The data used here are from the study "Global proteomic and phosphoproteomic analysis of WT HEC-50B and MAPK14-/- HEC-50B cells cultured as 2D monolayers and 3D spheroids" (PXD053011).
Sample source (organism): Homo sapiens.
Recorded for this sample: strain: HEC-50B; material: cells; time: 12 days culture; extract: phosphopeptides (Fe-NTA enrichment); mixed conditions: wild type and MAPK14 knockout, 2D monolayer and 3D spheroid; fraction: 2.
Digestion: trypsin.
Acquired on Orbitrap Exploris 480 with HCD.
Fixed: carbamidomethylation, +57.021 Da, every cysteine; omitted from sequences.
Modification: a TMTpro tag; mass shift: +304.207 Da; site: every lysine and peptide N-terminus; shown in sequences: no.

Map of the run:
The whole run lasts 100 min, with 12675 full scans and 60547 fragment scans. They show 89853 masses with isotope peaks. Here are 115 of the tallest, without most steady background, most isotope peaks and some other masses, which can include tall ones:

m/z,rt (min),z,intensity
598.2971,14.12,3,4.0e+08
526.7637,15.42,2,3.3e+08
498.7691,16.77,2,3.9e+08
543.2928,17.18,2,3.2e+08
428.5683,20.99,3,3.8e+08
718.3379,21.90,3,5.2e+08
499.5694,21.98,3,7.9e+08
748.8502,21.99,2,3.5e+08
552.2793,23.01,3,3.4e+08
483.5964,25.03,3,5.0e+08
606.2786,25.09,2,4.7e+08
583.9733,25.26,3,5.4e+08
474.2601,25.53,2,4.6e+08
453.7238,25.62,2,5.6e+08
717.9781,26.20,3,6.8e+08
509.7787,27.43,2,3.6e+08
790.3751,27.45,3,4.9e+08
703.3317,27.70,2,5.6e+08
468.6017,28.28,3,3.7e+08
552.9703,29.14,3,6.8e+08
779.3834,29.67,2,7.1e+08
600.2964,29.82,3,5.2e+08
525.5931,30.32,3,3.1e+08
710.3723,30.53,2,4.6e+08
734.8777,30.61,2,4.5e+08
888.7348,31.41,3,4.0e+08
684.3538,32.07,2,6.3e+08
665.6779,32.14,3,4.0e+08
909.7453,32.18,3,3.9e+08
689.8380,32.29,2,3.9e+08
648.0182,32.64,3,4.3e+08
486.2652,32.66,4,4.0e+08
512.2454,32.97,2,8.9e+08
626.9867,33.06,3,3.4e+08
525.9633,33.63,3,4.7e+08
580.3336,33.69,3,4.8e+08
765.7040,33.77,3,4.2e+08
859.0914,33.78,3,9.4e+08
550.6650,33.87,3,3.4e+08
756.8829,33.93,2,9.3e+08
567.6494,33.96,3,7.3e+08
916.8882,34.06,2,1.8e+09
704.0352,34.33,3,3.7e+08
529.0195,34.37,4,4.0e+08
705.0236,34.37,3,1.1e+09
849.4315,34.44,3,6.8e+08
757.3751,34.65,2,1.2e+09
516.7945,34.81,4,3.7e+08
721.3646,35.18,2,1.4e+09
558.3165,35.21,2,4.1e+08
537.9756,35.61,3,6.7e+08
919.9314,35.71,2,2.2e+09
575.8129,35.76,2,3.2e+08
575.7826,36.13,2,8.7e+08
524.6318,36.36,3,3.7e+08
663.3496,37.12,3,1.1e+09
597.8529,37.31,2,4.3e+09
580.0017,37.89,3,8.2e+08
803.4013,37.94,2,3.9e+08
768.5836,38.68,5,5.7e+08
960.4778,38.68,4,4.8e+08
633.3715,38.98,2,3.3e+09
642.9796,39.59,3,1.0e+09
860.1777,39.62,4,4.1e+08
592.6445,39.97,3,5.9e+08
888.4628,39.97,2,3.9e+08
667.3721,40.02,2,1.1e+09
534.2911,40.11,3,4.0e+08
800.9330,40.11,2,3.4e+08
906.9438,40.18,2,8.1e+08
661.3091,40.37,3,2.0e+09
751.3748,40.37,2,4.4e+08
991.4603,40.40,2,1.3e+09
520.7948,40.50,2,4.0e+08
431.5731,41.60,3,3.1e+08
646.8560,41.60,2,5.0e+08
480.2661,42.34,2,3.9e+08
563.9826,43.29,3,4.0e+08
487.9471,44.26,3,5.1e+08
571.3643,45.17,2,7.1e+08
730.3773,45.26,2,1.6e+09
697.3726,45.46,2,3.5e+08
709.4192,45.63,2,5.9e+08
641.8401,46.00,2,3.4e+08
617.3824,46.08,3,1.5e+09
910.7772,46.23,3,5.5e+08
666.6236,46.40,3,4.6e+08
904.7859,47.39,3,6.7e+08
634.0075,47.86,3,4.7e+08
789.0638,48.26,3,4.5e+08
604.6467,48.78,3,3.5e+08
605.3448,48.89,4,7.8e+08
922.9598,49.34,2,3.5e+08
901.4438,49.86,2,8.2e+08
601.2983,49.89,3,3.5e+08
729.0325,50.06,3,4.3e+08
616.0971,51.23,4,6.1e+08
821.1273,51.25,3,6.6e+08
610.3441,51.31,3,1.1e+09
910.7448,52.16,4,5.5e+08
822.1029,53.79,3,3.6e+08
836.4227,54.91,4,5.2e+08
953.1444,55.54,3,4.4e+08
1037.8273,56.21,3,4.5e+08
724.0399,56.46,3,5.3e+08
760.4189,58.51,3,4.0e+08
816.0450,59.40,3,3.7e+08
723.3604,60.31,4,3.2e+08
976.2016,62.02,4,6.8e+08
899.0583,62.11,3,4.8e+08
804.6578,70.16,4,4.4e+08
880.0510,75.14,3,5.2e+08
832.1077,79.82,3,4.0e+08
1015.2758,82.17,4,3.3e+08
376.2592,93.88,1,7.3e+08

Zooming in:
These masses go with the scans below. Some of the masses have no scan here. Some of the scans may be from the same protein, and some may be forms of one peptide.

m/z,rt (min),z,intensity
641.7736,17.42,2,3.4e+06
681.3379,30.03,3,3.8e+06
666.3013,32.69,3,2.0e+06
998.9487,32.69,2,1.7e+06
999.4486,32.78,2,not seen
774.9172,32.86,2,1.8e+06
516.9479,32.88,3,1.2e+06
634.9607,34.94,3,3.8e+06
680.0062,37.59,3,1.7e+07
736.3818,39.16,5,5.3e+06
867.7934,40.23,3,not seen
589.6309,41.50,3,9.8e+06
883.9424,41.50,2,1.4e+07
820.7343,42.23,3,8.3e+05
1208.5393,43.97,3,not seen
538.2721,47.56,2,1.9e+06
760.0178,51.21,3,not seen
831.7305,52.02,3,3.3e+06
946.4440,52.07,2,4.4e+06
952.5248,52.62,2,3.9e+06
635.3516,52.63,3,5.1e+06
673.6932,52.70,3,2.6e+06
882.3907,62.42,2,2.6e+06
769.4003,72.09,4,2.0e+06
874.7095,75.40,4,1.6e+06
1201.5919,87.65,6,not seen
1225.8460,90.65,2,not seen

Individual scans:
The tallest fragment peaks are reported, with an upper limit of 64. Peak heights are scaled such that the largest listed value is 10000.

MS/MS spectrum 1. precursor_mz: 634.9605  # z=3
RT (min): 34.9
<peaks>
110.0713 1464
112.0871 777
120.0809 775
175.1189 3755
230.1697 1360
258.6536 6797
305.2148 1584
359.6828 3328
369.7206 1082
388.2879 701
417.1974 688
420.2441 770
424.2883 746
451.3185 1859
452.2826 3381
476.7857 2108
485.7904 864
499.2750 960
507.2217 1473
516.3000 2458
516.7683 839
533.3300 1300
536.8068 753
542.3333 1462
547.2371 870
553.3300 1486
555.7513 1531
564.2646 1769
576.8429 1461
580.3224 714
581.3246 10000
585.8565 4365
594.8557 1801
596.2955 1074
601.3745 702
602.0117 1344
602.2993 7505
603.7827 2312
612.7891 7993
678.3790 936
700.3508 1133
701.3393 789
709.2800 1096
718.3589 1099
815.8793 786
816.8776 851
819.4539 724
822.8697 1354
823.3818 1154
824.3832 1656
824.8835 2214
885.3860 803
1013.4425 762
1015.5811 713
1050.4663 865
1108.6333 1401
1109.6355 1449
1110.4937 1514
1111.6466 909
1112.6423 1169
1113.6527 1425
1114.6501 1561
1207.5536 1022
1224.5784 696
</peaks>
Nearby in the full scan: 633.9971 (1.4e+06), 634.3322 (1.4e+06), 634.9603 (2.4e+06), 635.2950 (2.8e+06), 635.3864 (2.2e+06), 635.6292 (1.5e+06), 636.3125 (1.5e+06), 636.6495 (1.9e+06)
Annotation: 112.09 imm(R-17) | 120.08 imm(F) | 175.12 y1 | 258.65 y4(2+) | 305.21 tag ion | 359.68 y6(2+) | 417.20 y7(2+) | 424.29 a1 | 452.28 b1 | 499.28 y4-17 | 516.30 y4 | 553.33 a2 | 564.26 y10-98(2+) | 581.32 b2 | 602.30 precursor-98(3+) | 612.79 y11-98(2+) | 678.38 b3 | 700.35 y6-18 | 701.34 y6-17 | 718.36 y6 | 1224.58 y11-98
Interpretation: FEPPQS(ph)DSDGQRR
Match probability: 99%
Runners-up: -
From: U2 snRNP-associated SURP motif-containing protein (U2SURP, O15042)

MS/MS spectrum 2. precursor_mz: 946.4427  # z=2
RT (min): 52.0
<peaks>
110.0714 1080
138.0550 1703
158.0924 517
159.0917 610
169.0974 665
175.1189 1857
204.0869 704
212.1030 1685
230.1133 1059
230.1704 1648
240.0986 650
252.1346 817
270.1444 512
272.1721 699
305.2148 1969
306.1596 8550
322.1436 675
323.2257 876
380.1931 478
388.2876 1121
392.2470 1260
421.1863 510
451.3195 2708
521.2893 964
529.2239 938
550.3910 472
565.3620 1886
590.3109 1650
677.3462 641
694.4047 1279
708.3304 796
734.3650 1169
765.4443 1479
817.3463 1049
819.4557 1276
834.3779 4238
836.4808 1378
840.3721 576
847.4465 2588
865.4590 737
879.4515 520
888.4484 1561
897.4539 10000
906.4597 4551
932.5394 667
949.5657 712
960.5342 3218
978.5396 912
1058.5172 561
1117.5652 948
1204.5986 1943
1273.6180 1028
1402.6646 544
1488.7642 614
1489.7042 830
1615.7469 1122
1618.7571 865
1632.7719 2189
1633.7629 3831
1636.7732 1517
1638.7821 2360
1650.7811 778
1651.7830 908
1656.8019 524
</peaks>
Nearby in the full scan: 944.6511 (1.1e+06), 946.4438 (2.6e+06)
Annotation: 158.09 y1-17 | 175.12 y1 | 212.10 PN internal | 305.21 tag ion | 306.16 y2 | 392.25 b1 | 421.19 y3 | 521.29 b2 | 529.22 PNTTD internal | 590.31 b3-98 | 677.35 b4-98 | 734.37 b5-98 | 817.35 y7-17 | 834.38 y7 | 847.45 b6-98 | 897.45 precursor-98(2+) | 960.53 b7-98 | 1058.52 b7 | 1117.57 y10 | 1204.60 y11 | 1273.62 y12-98 | 1402.66 y13-98 | 1488.76 b12-98
Interpretation: SES(ph)SGILPNTTDMR
Match probability: 98%
Runners-up: -
From: A-kinase anchor protein 1, mitochondrial (AKAP1, Q92667)

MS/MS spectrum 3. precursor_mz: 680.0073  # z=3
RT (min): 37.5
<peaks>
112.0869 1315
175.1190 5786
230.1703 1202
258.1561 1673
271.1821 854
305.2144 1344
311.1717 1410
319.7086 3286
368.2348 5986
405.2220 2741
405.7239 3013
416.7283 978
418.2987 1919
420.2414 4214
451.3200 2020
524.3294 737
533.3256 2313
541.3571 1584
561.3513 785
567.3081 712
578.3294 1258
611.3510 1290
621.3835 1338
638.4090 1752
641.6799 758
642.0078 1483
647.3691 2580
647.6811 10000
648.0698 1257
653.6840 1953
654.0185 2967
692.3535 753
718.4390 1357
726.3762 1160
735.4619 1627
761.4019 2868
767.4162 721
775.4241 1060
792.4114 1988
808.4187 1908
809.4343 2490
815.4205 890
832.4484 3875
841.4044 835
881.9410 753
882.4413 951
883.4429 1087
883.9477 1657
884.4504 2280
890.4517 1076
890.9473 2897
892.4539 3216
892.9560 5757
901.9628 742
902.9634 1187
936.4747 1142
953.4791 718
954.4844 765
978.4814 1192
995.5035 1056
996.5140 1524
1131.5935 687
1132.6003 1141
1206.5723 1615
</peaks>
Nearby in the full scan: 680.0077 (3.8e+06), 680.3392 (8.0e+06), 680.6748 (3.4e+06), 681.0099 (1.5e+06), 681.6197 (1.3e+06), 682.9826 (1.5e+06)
Annotation: 112.09 imm(R-17) | 175.12 y1 | 258.16 y4(2+) | 305.21 tag ion | 405.22 y7-98(2+) | 420.24 b1 | 533.33 b2 | 647.37 b3 | 775.42 b4 | 809.43 y7-98 | 815.42 b5-17 | 832.45 b5 | 995.50 y9-98 | 1131.59 b8 | 1206.57 y10
Interpretation: DLNQGIGEPQS(ph)PSRR
Match probability: 90%
Runners-up: DLNQGIGEPQSPS(ph)RR, 10%
From: EF-hand domain-containing protein D2 (EFHD2, Q96C19)

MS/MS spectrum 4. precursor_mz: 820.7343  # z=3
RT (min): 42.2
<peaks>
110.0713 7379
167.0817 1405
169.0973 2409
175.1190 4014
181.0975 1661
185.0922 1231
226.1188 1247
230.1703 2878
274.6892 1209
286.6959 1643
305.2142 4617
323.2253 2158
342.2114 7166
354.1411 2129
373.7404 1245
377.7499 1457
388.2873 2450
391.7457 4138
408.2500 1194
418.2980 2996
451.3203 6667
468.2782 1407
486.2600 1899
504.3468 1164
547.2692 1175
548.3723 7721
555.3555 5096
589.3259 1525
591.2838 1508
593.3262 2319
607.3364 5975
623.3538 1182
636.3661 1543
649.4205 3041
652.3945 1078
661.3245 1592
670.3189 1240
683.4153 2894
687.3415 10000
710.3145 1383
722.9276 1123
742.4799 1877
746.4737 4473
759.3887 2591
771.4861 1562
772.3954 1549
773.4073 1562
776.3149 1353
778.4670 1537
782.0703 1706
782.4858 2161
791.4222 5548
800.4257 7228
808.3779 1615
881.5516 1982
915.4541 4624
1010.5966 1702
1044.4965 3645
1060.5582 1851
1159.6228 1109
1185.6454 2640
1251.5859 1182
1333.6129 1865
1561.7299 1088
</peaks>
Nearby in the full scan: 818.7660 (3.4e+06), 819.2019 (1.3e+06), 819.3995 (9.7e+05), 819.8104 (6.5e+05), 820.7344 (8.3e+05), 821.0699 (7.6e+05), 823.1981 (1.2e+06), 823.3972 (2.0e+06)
Annotation: 110.07 imm(H) | 175.12 y1 | 305.21 tag ion | 342.21 b3(2+) | 391.75 b4(2+) | 418.30 b1 | 555.36 b2 | 591.28 y10(2+) | 670.32 y6-17 | 683.42 b3 | 687.34 y6 | 782.49 b4 | 800.43 y7 | 881.55 b5 | 915.45 y8 | 1010.60 b6 | 1044.50 y9
Interpretation: LHQVVETS(ph)HEDLPASQER via the M+1 peak
Match probability: 60%
Runners-up: LHQVVET(ph)SHEDLPASQER via the M+1 peak, 35%
From: Mitotic checkpoint serine/threonine-protein kinase BUB1 (BUB1, O43683)

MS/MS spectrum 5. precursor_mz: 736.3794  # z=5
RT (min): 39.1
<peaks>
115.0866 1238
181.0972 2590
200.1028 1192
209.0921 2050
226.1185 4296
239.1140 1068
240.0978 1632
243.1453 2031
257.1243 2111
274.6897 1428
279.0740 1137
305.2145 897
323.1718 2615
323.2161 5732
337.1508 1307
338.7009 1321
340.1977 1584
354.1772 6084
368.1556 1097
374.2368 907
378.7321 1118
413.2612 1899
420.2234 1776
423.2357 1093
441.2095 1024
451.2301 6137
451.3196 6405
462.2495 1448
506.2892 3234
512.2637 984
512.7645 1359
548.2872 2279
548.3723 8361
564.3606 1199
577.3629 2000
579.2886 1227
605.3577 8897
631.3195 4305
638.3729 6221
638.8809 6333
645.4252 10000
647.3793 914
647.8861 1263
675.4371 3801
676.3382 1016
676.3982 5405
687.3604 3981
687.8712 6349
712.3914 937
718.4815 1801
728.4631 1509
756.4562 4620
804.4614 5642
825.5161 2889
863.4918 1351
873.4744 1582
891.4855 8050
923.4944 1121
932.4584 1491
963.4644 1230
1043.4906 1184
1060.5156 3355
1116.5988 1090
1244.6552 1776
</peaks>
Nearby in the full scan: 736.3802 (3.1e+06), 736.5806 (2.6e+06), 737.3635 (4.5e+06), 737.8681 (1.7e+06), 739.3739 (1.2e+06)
Annotation: 200.10 AQ internal | 226.12 PQ internal | 257.12 QQ internal | 274.69 y2(2+) | 279.07 PT(ph) internal | 305.21 tag ion | 323.17 QPP internal | 323.22 y3(2+) | 354.18 PQQ internal | 413.26 y5-98(2+) | 420.22 QPPP internal | 441.21 QSPQ internal | 451.23 PQQP internal | 451.32 y1 | 462.25 y5(2+) | 506.29 b3 | 548.37 y2 | 577.36 a4 | 579.29 PPQQQ internal | 605.36 b4 | 638.37 y9-98(2+) | 645.43 y3 | 676.34 PPPQQQ internal | 676.40 b5 | 687.36 y9(2+) | 728.46 y4-98 | 825.52 y5-98 | 863.49 a7 | 873.47 b7-18 | 891.49 b7 | 923.49 y5 | 1116.60 b9 | 1244.66 b10
Interpretation: GSGVAQSPQQPPPQQQQQQPPQQPT(ph)PPK via the M+1 peak
Match probability: 55%
Runners-up: GSGVAQSPQQPPPQQQQQQ(deam)PPQQPT(ph)PPK, 5%; GSGVAQSPQQPPPQQQQ(deam)QQPPQQPT(ph)PPK, 5%; GSGVAQSPQQPPPQQQ(deam)QQQPPQQPT(ph)PPK, 5%
From: Phosphofurin acidic cluster sorting protein 1 (PACS1, Q6VY07), if the peptide is right

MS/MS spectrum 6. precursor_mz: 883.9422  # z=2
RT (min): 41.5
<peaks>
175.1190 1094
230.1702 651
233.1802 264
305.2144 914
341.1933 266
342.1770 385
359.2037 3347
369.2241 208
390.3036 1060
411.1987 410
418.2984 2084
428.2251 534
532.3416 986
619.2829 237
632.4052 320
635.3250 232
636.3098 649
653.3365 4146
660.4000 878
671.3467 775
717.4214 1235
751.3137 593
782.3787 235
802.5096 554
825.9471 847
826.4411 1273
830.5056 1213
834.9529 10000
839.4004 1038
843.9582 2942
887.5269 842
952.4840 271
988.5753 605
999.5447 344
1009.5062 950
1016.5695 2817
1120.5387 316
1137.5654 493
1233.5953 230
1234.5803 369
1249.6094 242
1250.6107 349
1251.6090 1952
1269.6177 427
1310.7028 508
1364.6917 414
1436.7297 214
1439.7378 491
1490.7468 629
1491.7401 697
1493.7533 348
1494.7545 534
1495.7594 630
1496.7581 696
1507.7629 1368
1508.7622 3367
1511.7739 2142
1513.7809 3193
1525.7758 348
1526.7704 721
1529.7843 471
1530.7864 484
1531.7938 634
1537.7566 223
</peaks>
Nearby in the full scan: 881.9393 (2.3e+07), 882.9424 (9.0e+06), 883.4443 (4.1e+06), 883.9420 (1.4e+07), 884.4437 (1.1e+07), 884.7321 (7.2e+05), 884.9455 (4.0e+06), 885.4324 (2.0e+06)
Annotation: 175.12 y1 | 305.21 tag ion | 341.19 y3-18 | 342.18 y3-17 | 359.20 y3 | 390.30 a1 | 418.30 b1 | 428.23 y4-98 | 532.34 b2 | 632.41 a3 | 653.34 y6-98 | 660.40 b3 | 717.42 b4 | 751.31 y6 | 782.38 y7-98 | 802.51 a5 | 830.51 b5 | 834.95 precursor-98(2+) | 839.40 y8-98 | 887.53 b6 | 952.48 y9-98 | 988.58 a7 | 999.54 b7-17 | 1009.51 y10-98 | 1016.57 b7 | 1137.57 y11-98 | 1251.61 y12-98 | 1310.70 b10-98
Interpretation: LNQGIGEPQS(ph)PSR
Match probability: 99%
Runners-up: -
From: EF-hand domain-containing protein D2 (EFHD2, Q96C19)

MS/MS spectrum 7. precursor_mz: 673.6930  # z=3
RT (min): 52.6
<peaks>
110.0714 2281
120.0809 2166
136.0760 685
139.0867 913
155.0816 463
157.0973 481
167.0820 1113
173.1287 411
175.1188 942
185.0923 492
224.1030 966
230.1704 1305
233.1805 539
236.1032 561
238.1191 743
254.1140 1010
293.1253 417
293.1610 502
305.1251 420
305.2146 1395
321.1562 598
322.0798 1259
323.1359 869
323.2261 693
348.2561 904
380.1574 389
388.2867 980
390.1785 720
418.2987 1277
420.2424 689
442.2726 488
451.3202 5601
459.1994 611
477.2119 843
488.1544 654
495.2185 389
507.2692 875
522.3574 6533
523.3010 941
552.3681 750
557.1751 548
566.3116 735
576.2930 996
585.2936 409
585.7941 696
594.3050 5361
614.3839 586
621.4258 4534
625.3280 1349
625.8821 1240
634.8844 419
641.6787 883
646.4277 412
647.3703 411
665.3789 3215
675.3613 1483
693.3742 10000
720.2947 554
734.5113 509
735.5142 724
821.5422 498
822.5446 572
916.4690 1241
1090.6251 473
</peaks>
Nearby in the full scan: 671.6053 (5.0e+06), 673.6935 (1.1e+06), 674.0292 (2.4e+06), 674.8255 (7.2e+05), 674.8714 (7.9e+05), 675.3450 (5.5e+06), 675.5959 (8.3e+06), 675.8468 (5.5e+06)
Annotation: 155.08 PG internal | 157.10 PS-28 internal | 167.08 PS-18 internal | 185.09 PS internal | 305.21 tag ion | 322.08 PGS(ph) internal | 420.24 b1 | 451.32 y1 | 507.27 b2 | 522.36 y2 | 566.31 a3 | 576.29 b3-18 | 594.31 b3 | 621.43 y3 | 665.38 a4 | 675.36 b4-18 | 693.37 b4 | 734.51 y4 | 821.54 y5 | 916.47 b7-98
Interpretation: DSSVPGS(ph)PSSIVAK
Match probability: 95%
Runners-up: DSSVPGSPS(ph)SIVAK, 5%
From: Dematin (DMTN, Q08495)

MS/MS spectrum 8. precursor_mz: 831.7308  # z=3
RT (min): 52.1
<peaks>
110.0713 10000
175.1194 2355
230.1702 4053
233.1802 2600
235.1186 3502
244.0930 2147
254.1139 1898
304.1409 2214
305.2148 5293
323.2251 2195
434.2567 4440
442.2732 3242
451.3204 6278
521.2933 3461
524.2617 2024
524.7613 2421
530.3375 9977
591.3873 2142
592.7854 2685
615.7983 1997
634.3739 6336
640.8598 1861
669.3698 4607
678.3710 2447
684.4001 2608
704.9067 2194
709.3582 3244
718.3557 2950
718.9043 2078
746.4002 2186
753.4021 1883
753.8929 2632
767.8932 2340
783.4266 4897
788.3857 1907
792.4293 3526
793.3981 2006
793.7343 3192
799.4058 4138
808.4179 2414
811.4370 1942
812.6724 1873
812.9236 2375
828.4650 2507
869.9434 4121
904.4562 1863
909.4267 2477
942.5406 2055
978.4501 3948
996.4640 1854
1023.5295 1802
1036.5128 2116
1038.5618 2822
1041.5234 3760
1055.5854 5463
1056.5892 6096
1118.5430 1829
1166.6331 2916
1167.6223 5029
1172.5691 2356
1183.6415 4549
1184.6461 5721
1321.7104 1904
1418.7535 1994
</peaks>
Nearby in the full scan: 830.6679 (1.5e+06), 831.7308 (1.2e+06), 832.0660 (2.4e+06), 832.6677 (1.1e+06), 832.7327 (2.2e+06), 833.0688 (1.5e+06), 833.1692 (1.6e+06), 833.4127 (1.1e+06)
Annotation: 110.07 imm(H) | 244.09 y2-18 | 305.21 tag ion | 434.26 b1 | 521.29 b2 | 634.37 b3 | 811.44 y7-17 | 828.47 y7 | 909.43 b5 | 978.45 b6-98 | 1038.56 y9-17 | 1055.59 y9 | 1056.59 y9 isotope | 1166.63 y10-17 | 1172.57 b17-17(2+) | 1183.64 y10 | 1184.65 y10 isotope
Interpretation: ESLCDS(ph)PHQNLSRPLLEN
Match probability: 90%
Runners-up: -
From: U2 snRNP-associated SURP motif-containing protein (U2SURP, O15042)

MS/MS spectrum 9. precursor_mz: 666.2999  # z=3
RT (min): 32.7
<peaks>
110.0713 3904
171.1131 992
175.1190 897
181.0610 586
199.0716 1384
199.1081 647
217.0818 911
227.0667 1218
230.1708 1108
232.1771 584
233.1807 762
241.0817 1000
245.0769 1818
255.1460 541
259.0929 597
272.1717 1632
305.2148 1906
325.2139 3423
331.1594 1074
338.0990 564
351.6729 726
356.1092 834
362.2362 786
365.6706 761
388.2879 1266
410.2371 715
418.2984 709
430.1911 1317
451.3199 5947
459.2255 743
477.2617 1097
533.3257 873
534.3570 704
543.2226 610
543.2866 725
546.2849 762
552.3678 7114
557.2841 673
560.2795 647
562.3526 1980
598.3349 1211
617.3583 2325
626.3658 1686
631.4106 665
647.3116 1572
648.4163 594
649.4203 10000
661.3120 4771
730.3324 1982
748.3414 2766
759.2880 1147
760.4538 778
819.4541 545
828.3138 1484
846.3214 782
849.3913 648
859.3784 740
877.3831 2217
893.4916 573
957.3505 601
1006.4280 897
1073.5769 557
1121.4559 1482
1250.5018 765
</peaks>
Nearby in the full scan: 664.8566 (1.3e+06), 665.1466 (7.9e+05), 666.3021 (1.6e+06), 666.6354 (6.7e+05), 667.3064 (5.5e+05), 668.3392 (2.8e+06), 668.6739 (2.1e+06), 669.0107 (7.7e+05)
Annotation: 171.11 PT-28 internal | 199.07 SE-18 internal | 199.11 PT internal | 217.08 SE internal | 227.07 ED-18 internal | 241.08 EE-18 internal | 245.08 ED internal | 259.09 EE internal | 305.21 tag ion | 325.21 y3(2+) | 362.24 b1 | 451.32 y1 | 477.26 b2 | 534.36 y2-18 | 546.28 b3-98 | 552.37 y2 | 631.41 y3-18 | 649.42 y3 | 661.31 b4-98 | 748.34 b5-98 | 759.29 b4 | 760.45 y4-18 | 828.31 b5-18 | 846.32 b5 | 877.38 b6-98 | 893.49 y5 | 957.35 b6-18 | 1006.43 b7-98 | 1121.46 b8-98 | 1250.50 b9-98
Interpretation: GDS(ph)DSEEDEPTK
Match probability: 99%
Runners-up: -
From: Proline-rich protein PRCC (PRCC, Q92733)

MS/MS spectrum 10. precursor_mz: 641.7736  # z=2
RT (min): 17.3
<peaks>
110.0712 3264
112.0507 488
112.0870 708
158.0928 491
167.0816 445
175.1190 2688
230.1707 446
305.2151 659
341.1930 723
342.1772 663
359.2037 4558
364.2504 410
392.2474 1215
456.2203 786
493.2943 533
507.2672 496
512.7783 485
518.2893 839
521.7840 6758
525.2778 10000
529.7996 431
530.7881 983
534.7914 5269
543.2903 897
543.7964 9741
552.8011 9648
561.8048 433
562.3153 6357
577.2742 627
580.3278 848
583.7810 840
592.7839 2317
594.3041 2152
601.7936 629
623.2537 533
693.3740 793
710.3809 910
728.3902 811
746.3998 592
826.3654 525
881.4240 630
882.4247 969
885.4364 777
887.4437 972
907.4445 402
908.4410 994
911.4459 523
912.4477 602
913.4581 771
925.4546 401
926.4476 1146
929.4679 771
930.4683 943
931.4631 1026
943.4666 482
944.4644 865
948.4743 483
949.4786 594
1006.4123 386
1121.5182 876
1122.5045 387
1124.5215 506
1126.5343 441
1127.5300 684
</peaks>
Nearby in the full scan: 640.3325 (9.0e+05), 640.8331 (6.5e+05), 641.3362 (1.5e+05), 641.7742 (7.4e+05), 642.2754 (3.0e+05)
Annotation: 112.09 imm(R-17) | 158.09 y1-17 | 175.12 y1 | 305.22 tag ion | 341.19 y3-18 | 342.18 y3-17 | 359.20 y3 | 364.25 a1 | 392.25 b1 | 493.29 b2 | 525.28 y5-98 | 562.32 b3-98 | 592.78 precursor-98(2+) | 623.25 y5 | 826.37 b5-98
Interpretation: STS(ph)PS(ph)PSR
Match probability: 98%
Runners-up: -
From: U2 snRNP-associated SURP motif-containing protein (U2SURP, O15042) (or a close relative)

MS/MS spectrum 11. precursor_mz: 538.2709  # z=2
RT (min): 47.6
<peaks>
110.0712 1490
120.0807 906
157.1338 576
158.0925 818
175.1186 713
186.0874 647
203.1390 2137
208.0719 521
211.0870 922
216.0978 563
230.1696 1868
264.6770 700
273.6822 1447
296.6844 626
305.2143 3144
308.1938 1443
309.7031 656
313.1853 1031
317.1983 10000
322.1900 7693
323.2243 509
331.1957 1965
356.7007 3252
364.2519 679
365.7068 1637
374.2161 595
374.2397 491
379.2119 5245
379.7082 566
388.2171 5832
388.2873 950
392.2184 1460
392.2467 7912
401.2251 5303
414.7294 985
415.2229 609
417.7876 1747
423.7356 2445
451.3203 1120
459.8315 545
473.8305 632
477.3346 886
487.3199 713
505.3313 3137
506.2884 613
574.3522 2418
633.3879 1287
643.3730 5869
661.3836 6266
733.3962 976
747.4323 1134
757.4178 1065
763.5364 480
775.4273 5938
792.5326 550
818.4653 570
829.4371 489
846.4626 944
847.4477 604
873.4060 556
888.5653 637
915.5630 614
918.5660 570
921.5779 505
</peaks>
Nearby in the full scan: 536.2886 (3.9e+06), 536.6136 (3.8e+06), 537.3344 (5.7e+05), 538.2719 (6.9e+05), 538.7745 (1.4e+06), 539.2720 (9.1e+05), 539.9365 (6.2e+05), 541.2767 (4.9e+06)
Annotation: 203.14 y2 | 305.21 tag ion | 364.25 a1 | 392.25 b1 | 477.33 a2 | 487.32 b2-18 | 505.33 b2 | 574.35 b3-18 | 661.38 b4-98 | 775.43 b5-98 | 846.46 b6-98 | 873.41 b5
Interpretation: SISS(ph)NAL
Match probability: 80%
Runners-up: SIS(ph)SNAL, 20%
From: Phosphatidylinositol-3,5-bisphosphate 3-phosphatase MTMR14 (MTMR14, Q8NCE2)

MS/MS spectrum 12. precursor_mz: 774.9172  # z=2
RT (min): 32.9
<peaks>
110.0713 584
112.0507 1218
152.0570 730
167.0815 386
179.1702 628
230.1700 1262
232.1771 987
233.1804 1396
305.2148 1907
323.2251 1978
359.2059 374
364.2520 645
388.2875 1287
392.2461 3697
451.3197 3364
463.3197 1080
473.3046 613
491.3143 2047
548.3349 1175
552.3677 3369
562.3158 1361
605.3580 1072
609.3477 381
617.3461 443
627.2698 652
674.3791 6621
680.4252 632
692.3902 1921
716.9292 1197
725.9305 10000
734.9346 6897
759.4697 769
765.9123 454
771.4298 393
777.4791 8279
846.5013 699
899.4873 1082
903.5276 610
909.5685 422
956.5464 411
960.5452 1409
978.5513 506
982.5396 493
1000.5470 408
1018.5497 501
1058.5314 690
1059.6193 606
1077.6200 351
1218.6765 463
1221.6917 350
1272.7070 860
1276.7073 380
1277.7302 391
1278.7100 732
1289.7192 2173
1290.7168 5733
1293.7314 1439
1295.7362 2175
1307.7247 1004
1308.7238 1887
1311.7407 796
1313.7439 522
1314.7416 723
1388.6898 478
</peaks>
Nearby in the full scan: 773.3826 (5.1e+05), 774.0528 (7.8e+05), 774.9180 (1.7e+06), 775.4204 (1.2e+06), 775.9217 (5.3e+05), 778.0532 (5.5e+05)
Annotation: 305.21 tag ion | 364.25 a1 | 392.25 b1 | 451.32 y1 | 463.32 a2 | 473.30 b2-18 | 491.31 b2 | 548.33 b3 | 552.37 y2 | 605.36 b4 | 674.38 b5-98 | 680.43 y3 | 725.93 precursor-98(2+) | 759.47 y4-18 | 765.91 precursor-18(2+) | 771.43 b6-98 | 777.48 y4 | 846.50 y5-98 | 899.49 b7-98 | 903.53 y6-98 | 960.55 y7-98 | 1000.55 b8-98 | 1059.62 y8-98
Interpretation: SVGGS(ph)PQTK
Match probability: 99%
Runners-up: -
From: Dematin (DMTN, Q08495)

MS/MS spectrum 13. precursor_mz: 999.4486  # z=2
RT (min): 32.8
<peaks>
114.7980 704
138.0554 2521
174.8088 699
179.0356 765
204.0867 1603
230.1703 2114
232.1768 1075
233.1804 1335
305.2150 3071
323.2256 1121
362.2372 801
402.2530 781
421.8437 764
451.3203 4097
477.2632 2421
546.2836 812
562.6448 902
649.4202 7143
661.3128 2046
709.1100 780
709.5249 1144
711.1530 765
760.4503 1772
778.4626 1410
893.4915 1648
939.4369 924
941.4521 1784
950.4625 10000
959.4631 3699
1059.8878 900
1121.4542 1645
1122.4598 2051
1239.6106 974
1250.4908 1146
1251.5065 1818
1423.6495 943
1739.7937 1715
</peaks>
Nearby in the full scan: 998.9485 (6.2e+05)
Annotation: 305.22 tag ion | 362.24 b1 | 451.32 y1 | 477.26 b2 | 546.28 b3-98 | 649.42 y3 | 661.31 b4-98 | 760.45 y4-18 | 778.46 y4 | 893.49 y5 | 1121.45 b8-98 | 1122.46 b8-98 isotope | 1250.49 b9-98
Interpretation: GDS(ph)DSEEDEPTK via the M+1 peak
Match probability: 95%
Runners-up: -
From: Proline-rich protein PRCC (PRCC, Q92733)

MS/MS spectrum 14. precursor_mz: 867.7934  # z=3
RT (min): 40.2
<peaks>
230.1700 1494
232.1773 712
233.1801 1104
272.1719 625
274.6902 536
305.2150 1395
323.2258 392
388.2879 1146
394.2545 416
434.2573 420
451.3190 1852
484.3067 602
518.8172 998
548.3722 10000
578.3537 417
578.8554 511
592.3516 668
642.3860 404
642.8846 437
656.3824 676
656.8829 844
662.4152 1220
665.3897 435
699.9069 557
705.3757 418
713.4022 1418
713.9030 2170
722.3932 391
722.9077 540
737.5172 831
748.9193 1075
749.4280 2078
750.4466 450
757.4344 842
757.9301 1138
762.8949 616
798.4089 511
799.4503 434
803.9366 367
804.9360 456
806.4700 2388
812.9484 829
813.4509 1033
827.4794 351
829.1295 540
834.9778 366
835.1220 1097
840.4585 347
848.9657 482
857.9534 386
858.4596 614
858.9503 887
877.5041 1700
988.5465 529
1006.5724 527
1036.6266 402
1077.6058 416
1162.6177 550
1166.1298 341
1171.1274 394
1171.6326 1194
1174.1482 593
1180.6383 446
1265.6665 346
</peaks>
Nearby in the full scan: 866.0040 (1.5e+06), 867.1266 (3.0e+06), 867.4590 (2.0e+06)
Annotation: 274.69 y2(2+) | 305.22 tag ion | 451.32 y1 | 484.31 b3(2+) | 518.82 b4-98(2+) | 548.37 y2 | 592.35 b5-98(2+) | 656.38 b6-98(2+) | 656.88 b6-98(2+) isotope | 662.42 y3 | 705.38 b6(2+) | 713.40 b7-98(2+) | 713.90 b7-98(2+) isotope | 737.52 b1 | 748.92 b8-98(2+) | 806.47 y5 | 812.95 b9-98(2+) | 813.45 b9-98(2+) isotope | 877.50 y6 | 988.55 y7-17 | 1036.63 b4-98
Interpretation: KTES(ph)FQNAQAGSNPK via the M+2 peak
Match probability: 60%
Runners-up: KTES(ph)FQN(deam)AQAGSNPK via the M+1 peak, 20%; KTES(ph)FQNAQ(deam)AGSNPK via the M+1 peak, 15%
From: A-kinase anchor protein 1, mitochondrial (AKAP1, Q92667)

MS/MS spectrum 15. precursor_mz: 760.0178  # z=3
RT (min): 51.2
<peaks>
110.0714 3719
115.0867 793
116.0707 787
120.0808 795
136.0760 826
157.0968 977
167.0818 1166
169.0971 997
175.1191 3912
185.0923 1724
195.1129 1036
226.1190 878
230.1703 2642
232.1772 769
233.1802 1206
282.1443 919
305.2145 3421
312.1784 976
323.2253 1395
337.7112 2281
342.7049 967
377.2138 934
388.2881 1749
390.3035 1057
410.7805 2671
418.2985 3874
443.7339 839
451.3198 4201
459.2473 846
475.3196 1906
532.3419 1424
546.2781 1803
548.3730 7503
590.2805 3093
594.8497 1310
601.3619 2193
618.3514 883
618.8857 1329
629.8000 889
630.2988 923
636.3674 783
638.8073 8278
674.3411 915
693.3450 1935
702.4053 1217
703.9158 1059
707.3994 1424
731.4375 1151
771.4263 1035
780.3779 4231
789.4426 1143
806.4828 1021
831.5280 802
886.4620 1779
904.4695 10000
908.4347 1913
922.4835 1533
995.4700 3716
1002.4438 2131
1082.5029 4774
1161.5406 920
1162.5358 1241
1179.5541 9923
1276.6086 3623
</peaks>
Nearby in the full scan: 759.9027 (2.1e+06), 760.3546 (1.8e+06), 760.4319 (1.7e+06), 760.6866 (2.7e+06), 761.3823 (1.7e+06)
Annotation: 110.07 imm(H) | 120.08 imm(F) | 157.10 PS-28 internal | 167.08 PS-18 internal | 175.12 y1 | 185.09 PS internal | 195.11 PP internal | 282.14 PPS internal | 305.21 tag ion | 312.18 y2 | 390.30 a1 | 418.30 b1 | 459.25 y3 | 475.32 b2 | 532.34 b3 | 546.28 y4 | 590.28 y10(2+) | 601.36 b4-98 | 629.80 y11-18(2+) | 630.30 y11-17(2+) | 638.81 y11(2+) | 693.35 y5 | 702.41 b5-98 | 780.38 y6 | 789.44 b6-98 | 904.47 b7-98 | 908.43 y7 | 995.47 y8 | 1002.44 b7 | 1082.50 y9 | 1161.54 y10-18 | 1162.54 y10-17 | 1179.55 y10 | 1276.61 y11
Interpretation: LGGS(ph)TSDPPSSQSFSFHR
Match probability: 65%
Runners-up: LGGST(ph)SDPPSSQSFSFHR, 15%; LGGSTS(ph)DPPSSQSFSFHR, 15%
From: Beta-1-syntrophin (SNTB1, Q13884)

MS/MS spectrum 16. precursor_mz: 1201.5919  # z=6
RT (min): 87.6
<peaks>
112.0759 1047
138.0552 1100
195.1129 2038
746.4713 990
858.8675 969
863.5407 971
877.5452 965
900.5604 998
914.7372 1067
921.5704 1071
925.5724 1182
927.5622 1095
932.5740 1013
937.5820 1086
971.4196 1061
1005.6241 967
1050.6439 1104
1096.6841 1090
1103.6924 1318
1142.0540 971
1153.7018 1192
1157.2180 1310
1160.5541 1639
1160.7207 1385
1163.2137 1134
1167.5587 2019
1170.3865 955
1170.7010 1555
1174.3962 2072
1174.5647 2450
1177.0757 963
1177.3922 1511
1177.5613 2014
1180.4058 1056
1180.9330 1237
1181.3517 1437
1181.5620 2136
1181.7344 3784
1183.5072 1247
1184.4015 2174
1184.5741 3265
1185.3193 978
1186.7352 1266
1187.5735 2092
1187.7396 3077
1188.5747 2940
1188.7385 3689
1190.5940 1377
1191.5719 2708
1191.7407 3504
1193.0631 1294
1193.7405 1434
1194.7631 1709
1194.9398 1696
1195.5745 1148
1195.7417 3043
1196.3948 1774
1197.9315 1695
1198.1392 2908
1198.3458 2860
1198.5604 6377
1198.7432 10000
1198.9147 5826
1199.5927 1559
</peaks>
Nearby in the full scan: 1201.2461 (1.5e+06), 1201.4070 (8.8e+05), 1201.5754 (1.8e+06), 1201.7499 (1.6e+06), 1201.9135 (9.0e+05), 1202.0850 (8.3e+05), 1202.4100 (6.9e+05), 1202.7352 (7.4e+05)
Annotation: nothing assigned
Interpretation: no reliable match

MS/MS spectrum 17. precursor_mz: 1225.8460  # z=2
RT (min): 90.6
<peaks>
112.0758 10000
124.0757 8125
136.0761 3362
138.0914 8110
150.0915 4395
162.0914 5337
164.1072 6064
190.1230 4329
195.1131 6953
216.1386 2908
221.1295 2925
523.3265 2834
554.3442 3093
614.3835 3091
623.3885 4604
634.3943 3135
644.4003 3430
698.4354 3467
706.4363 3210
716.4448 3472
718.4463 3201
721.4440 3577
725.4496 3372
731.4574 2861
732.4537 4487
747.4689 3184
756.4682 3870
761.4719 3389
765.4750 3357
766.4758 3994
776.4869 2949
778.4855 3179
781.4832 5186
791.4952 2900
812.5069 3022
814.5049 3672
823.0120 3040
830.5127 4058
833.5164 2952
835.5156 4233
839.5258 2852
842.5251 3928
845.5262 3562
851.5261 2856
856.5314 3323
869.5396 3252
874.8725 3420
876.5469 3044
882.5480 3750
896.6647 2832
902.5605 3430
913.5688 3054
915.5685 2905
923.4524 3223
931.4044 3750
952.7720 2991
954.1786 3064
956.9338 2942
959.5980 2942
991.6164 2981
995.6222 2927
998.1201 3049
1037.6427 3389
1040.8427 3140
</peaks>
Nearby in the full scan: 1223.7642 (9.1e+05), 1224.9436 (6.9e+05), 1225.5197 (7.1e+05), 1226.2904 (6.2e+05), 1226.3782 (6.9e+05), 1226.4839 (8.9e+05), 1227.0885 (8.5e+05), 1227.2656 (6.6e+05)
Annotation: nothing assigned
Interpretation: no confident match

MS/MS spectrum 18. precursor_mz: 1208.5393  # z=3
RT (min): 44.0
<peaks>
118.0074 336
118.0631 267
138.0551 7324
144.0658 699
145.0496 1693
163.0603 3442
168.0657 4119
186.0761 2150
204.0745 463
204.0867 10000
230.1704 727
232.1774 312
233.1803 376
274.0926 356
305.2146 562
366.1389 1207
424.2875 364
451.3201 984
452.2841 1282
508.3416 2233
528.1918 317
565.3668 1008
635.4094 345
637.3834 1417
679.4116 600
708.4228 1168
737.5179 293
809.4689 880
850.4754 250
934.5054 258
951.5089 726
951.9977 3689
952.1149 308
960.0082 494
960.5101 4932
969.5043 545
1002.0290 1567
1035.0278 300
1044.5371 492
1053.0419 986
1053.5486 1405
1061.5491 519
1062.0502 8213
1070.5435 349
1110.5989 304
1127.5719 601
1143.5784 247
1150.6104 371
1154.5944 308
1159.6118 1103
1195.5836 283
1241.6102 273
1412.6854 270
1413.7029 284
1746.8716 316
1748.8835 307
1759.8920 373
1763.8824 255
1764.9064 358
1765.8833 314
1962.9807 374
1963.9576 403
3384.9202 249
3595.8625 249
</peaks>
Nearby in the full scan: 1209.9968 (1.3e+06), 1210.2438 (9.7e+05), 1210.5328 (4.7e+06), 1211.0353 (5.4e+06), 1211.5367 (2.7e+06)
Annotation: 138.06 ox HexNAc fragment | 144.07 ox HexNAc fragment | 168.07 ox HexNAc-2H2O | 186.08 ox HexNAc-H2O | 204.09 ox HexNAc | 305.21 tag ion | 366.14 ox HexHexNAc | 424.29 a1 | 451.32 y1 | 452.28 b1 | 508.34 y2 | 528.19 ox Hex2HexNAc | 565.37 b2 | 637.38 y3 | 679.41 b3 | 708.42 y4 | 809.47 y5 | 850.48 b5 | 934.51 b6-17 | 960.51 Y0(2+) | 969.50 y6 | 1062.05 Y1(2+) | 1070.54 y7 | 1127.57 y8 | 1195.58 b8-17 | 1241.61 y9 | 1412.69 b10
Interpretation: FLNN(HexNAc2Hex8)GTCTAEGK via the M+1 peak
Match probability: 90%
Runners-up: -
From: Complement factor I (CFI, P05156)

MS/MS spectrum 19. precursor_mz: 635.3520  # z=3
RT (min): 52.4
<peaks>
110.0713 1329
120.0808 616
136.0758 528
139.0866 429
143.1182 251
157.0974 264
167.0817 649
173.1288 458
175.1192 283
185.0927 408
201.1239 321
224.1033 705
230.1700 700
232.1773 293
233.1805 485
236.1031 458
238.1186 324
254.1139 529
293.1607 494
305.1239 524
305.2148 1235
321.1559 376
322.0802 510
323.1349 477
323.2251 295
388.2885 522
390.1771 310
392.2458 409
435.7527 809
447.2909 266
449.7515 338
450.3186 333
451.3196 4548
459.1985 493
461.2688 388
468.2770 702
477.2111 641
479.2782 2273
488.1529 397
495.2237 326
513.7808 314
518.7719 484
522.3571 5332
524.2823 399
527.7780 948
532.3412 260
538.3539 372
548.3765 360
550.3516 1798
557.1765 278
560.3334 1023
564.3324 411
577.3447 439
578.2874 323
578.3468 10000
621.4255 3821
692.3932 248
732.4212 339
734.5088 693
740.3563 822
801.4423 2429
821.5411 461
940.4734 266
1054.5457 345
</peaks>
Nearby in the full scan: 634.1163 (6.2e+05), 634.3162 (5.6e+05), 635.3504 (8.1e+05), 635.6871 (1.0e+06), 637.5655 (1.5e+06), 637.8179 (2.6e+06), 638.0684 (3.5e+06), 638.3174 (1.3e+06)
Compared with scan 7, this peptide measures about 115.02 Da lighter. Shared peaks include scan 7's y1, y2, y3, y4 and y5. Moved by the same mass: that scan's b2 to 392.25 (b1 here), b3 to 479.28 (b2 here), b4 to 578.35 (b3 here).
Annotation: 157.10 PS-28 internal | 167.08 PS-18 internal | 173.13 SI-28 internal | 185.09 PS internal | 201.12 SI internal | 305.21 tag ion | 322.08 PGS(ph) internal | 392.25 b1 | 451.32 y1 | 461.27 b2-18 | 479.28 b2 | 522.36 y2 | 550.35 a3 | 560.33 b3-18 | 578.35 b3 | 621.43 y3 | 732.42 b5 | 734.51 y4 | 801.44 b6-98 | 821.54 y5
Interpretation: SSVPGS(ph)PSSIVAK
Match probability: 98%
Runners-up: -
From: Dematin (DMTN, Q08495)

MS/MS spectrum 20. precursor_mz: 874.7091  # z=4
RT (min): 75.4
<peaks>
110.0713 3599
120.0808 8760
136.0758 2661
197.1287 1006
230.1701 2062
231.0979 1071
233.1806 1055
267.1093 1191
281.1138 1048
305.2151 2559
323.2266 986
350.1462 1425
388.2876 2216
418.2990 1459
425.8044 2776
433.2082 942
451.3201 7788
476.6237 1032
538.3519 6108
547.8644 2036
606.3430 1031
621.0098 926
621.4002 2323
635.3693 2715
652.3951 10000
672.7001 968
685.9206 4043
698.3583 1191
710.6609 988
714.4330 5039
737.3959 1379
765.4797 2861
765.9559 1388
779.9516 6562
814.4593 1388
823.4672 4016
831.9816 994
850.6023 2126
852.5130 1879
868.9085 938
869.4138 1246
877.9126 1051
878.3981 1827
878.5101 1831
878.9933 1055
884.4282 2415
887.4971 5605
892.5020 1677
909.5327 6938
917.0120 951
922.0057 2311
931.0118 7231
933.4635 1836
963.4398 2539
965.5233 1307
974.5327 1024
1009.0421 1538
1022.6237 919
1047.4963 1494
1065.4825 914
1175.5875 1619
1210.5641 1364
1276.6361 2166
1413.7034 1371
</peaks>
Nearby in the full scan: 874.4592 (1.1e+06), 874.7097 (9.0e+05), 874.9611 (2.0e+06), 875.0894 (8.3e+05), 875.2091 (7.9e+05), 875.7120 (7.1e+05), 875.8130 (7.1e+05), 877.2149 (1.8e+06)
Annotation: 120.08 imm(F) | 231.10 TE internal | 305.22 tag ion | 418.30 b1 | 425.80 b2(2+) | 451.32 y1 | 538.35 y2 | 547.86 b4(2+) | 621.40 b5(2+) | 635.37 y3-17 | 652.40 y3 | 685.92 b6(2+) | 714.43 b7(2+) | 765.48 y4 | 779.95 b8(2+) | 814.46 b9-18(2+) | 823.47 b9(2+) | 850.60 b2 | 852.51 y5 | 887.50 b10(2+) | 892.50 y6-17 | 909.53 y6 | 922.01 b11-18(2+) | 931.01 b11(2+) | 965.52 b12-18(2+) | 974.53 b12(2+) | 1009.04 b13-98(2+) | 1022.62 y7 | 1413.70 b20-17(2+)
Interpretation: LKPFFEGMSQSSS(ph)QTEIGSLNSK via the M+1 peak
Match probability: 35%
Runners-up: LKPFFEGMSQS(ph)SSQTEIGSLNSK via the M+1 peak, 30%; LKPFFEGMSQSS(ph)SQTEIGSLNSK via the M+1 peak, 25%; LKPFFEGMSQSSSQT(ph)EIGSLNSK via the M+1 peak, 5%
From: Phosphofurin acidic cluster sorting protein 1 (PACS1, Q6VY07)

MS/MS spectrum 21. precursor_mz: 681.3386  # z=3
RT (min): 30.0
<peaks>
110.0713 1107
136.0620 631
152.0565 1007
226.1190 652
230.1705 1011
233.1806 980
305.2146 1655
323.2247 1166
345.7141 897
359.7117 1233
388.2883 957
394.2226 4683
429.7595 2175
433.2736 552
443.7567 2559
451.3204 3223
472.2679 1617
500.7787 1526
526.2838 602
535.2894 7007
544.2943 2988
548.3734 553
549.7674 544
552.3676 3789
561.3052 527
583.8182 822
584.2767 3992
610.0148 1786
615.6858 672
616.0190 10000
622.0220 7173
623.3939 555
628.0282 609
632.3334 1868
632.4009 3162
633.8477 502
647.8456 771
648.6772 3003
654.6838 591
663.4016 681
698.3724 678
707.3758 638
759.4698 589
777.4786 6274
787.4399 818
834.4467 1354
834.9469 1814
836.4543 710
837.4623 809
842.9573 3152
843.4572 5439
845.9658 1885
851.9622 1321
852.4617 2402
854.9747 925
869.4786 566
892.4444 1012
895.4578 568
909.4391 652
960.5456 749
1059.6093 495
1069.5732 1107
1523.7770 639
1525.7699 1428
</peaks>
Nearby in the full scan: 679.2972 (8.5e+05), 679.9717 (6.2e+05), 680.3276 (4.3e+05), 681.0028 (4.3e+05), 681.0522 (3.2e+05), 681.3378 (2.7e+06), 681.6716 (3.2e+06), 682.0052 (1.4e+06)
Against scan 12, the neutral mass is about 493.17 Da heavier. Shared peaks include that scan's y1, y2 and y4.
Annotation: 305.21 tag ion | 359.71 b3(2+) | 394.22 b4-98(2+) | 433.27 b1 | 443.76 b5-98(2+) | 451.32 y1 | 472.27 b6-98(2+) | 500.78 b7-98(2+) | 549.77 b7(2+) | 552.37 y2 | 584.28 b8-98(2+) | 648.68 precursor-98(3+) | 663.40 y3-17 | 759.47 y4-18 | 777.48 y4 | 787.44 b4-98 | 960.55 y7-98 | 1059.61 y8-98
Interpretation: QRES(ph)VGGS(ph)PQTK
Match probability: 99%
Runners-up: -
From: Dematin (DMTN, Q08495)

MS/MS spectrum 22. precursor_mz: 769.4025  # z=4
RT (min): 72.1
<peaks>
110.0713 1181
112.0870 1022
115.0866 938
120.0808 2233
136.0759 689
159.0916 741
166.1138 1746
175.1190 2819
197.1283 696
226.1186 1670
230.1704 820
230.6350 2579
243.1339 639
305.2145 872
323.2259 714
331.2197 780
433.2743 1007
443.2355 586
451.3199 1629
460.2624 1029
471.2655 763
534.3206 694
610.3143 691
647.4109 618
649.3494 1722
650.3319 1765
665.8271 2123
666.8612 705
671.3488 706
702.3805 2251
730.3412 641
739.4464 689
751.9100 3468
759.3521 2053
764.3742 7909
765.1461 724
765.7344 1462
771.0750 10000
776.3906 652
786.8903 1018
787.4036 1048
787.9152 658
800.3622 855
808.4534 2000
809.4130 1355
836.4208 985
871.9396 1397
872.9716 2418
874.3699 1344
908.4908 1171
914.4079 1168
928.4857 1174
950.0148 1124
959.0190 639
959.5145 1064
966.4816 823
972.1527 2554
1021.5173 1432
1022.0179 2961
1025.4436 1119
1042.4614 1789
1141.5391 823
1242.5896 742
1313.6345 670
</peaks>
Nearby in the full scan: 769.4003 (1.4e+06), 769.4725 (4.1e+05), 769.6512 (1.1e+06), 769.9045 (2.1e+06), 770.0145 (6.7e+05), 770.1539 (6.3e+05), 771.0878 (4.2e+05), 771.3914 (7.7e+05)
Annotation: 112.09 imm(R-17) | 166.11 y2(2+) | 175.12 y1 | 230.64 y3(2+) | 243.13 EI internal | 305.21 tag ion | 331.22 y2 | 433.27 b1 | 443.24 y3-17 | 460.26 y3 | 534.32 b2 | 610.31 b8(2+) | 649.35 b3 | 665.83 y11(2+) | 666.86 b9(2+) | 702.38 b10(2+) | 730.34 y12(2+) | 751.91 b11(2+) | 764.37 b4 | 765.15 precursor-17(4+) | 771.08 y20(3+) | 786.89 y13(2+) | 800.36 y6-17 | 808.45 b12(2+) | 809.41 y21(3+) | 836.42 y14(2+) | 871.94 y15(2+) | 872.97 b13(2+) | 908.49 b14(2+) | 914.41 y7-17 | 928.49 y16(2+) | 950.01 b15-18(2+) | 959.02 b15(2+) | 959.51 b15(2+) isotope | 1021.52 y18(2+) | 1022.02 y18(2+) isotope | 1042.46 y8-17 | 1141.54 y9-17 | 1242.59 y10-17
Interpretation: QTDDLRGEIAVLEATVQNNQDERR
Match probability: 99%
Runners-up: -
From: Early endosome antigen 1 (EEA1, Q15075)

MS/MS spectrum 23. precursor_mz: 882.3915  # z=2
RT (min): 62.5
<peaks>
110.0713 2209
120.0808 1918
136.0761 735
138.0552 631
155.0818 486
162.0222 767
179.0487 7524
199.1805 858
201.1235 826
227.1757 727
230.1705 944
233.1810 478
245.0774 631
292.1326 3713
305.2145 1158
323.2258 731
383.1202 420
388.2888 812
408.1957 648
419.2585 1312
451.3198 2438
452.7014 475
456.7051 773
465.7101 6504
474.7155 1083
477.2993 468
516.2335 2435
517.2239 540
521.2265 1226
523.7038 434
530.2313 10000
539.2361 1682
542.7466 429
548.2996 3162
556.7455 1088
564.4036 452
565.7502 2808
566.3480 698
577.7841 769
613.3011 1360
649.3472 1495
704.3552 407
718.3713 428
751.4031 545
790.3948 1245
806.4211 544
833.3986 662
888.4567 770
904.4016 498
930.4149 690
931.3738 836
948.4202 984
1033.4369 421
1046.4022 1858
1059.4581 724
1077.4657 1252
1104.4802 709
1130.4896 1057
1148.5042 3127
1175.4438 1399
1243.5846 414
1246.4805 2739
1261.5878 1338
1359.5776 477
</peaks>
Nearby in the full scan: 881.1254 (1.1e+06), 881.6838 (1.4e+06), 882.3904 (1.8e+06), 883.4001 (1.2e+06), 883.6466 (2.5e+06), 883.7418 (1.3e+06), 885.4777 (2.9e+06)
Annotation: 179.05 y1 | 292.13 y2 | 305.21 tag ion | 419.26 b1 | 548.30 b2 | 649.35 b3 | 931.37 b5 | 1046.40 b6 | 1077.47 b7-98 | 1148.50 b8-98 | 1175.44 b7 | 1246.48 b8 | 1261.59 b9-98 | 1359.58 b9
Interpretation: NETS(ph)DDEALLLC
Match probability: 98%
Runners-up: -
From: Low-density lipoprotein receptor-related protein 12 (LRP12, Q9Y561)

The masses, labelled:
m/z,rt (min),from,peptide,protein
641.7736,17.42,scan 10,STS(ph)PS(ph)PSR,U2SURP (or a close relative)
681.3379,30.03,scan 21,QRES(ph)VGGS(ph)PQTK,DMTN
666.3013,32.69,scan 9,GDS(ph)DSEEDEPTK,PRCC
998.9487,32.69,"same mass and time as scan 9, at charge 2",GDS(ph)DSEEDEPTK,PRCC
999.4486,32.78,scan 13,GDS(ph)DSEEDEPTK via the M+1 peak,PRCC
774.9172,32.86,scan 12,SVGGS(ph)PQTK,DMTN
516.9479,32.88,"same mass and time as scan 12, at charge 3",SVGGS(ph)PQTK,DMTN
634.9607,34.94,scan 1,FEPPQS(ph)DSDGQRR,U2SURP
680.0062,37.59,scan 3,DLNQGIGEPQS(ph)PSRR (site uncertain),EFHD2
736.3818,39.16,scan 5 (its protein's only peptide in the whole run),GSGVAQSPQQPPPQQQQQQPPQQPT(ph)PPK via the M+1 peak (uncertain),"PACS1, if the peptide is right (rests on one peptide)"
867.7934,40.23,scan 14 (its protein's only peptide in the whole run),KTES(ph)FQNAQAGSNPK via the M+2 peak (uncertain),AKAP1 (rests on one peptide)
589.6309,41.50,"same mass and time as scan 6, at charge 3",LNQGIGEPQS(ph)PSR,EFHD2
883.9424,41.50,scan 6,LNQGIGEPQS(ph)PSR,EFHD2
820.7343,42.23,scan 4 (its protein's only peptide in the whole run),LHQVVETS(ph)HEDLPASQER via the M+1 peak (site uncertain),BUB1 (rests on one peptide)
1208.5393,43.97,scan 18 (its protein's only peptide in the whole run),FLNN(HexNAc2Hex8)GTCTAEGK via the M+1 peak,CFI (rests on one peptide)
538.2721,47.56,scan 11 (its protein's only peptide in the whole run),SISS(ph)NAL (site uncertain),MTMR14 (rests on one peptide)
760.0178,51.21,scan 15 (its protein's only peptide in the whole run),LGGS(ph)TSDPPSSQSFSFHR (site uncertain),SNTB1 (rests on one peptide)
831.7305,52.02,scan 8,ESLCDS(ph)PHQNLSRPLLEN,U2SURP
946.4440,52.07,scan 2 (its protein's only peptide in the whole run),SES(ph)SGILPNTTDMR,AKAP1 (rests on one peptide)
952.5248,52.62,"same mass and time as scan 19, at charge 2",SSVPGS(ph)PSSIVAK,DMTN
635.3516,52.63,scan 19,SSVPGS(ph)PSSIVAK,DMTN
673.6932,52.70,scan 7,DSSVPGS(ph)PSSIVAK (site uncertain),DMTN
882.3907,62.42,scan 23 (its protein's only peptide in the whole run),NETS(ph)DDEALLLC,LRP12 (rests on one peptide)
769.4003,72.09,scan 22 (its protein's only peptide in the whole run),QTDDLRGEIAVLEATVQNNQDERR,EEA1 (rests on one peptide)
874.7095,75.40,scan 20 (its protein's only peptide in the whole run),LKPFFEGMSQSSS(ph)QTEIGSLNSK via the M+1 peak (site uncertain),PACS1 (rests on one peptide)
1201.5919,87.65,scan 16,not assigned,-
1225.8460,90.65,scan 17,not assigned,-

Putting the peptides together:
- Scans 1, 8 and 10: 3 peptides of U2 snRNP-associated SURP motif-containing protein (U2SURP, O15042). These scans cover residues 62-79, 231-243 and 930-937 of its 1029 residues. 1 of the peptides could also come from a close relative.
- Scans 2 and 14: 2 peptides of A-kinase anchor protein 1, mitochondrial (AKAP1, Q92667). These scans cover residues 105-118 and 589-603 of its 903 residues.
- Scans 3 and 6: 2 peptides of EF-hand domain-containing protein D2 (EFHD2, Q96C19). These scans cover residues 64-78 of its 240 residues.
- Scans 7, 12, 19 and 21: 4 peptides of Dematin (DMTN, Q08495). These scans cover residues 20-33 and 149-160 of its 405 residues.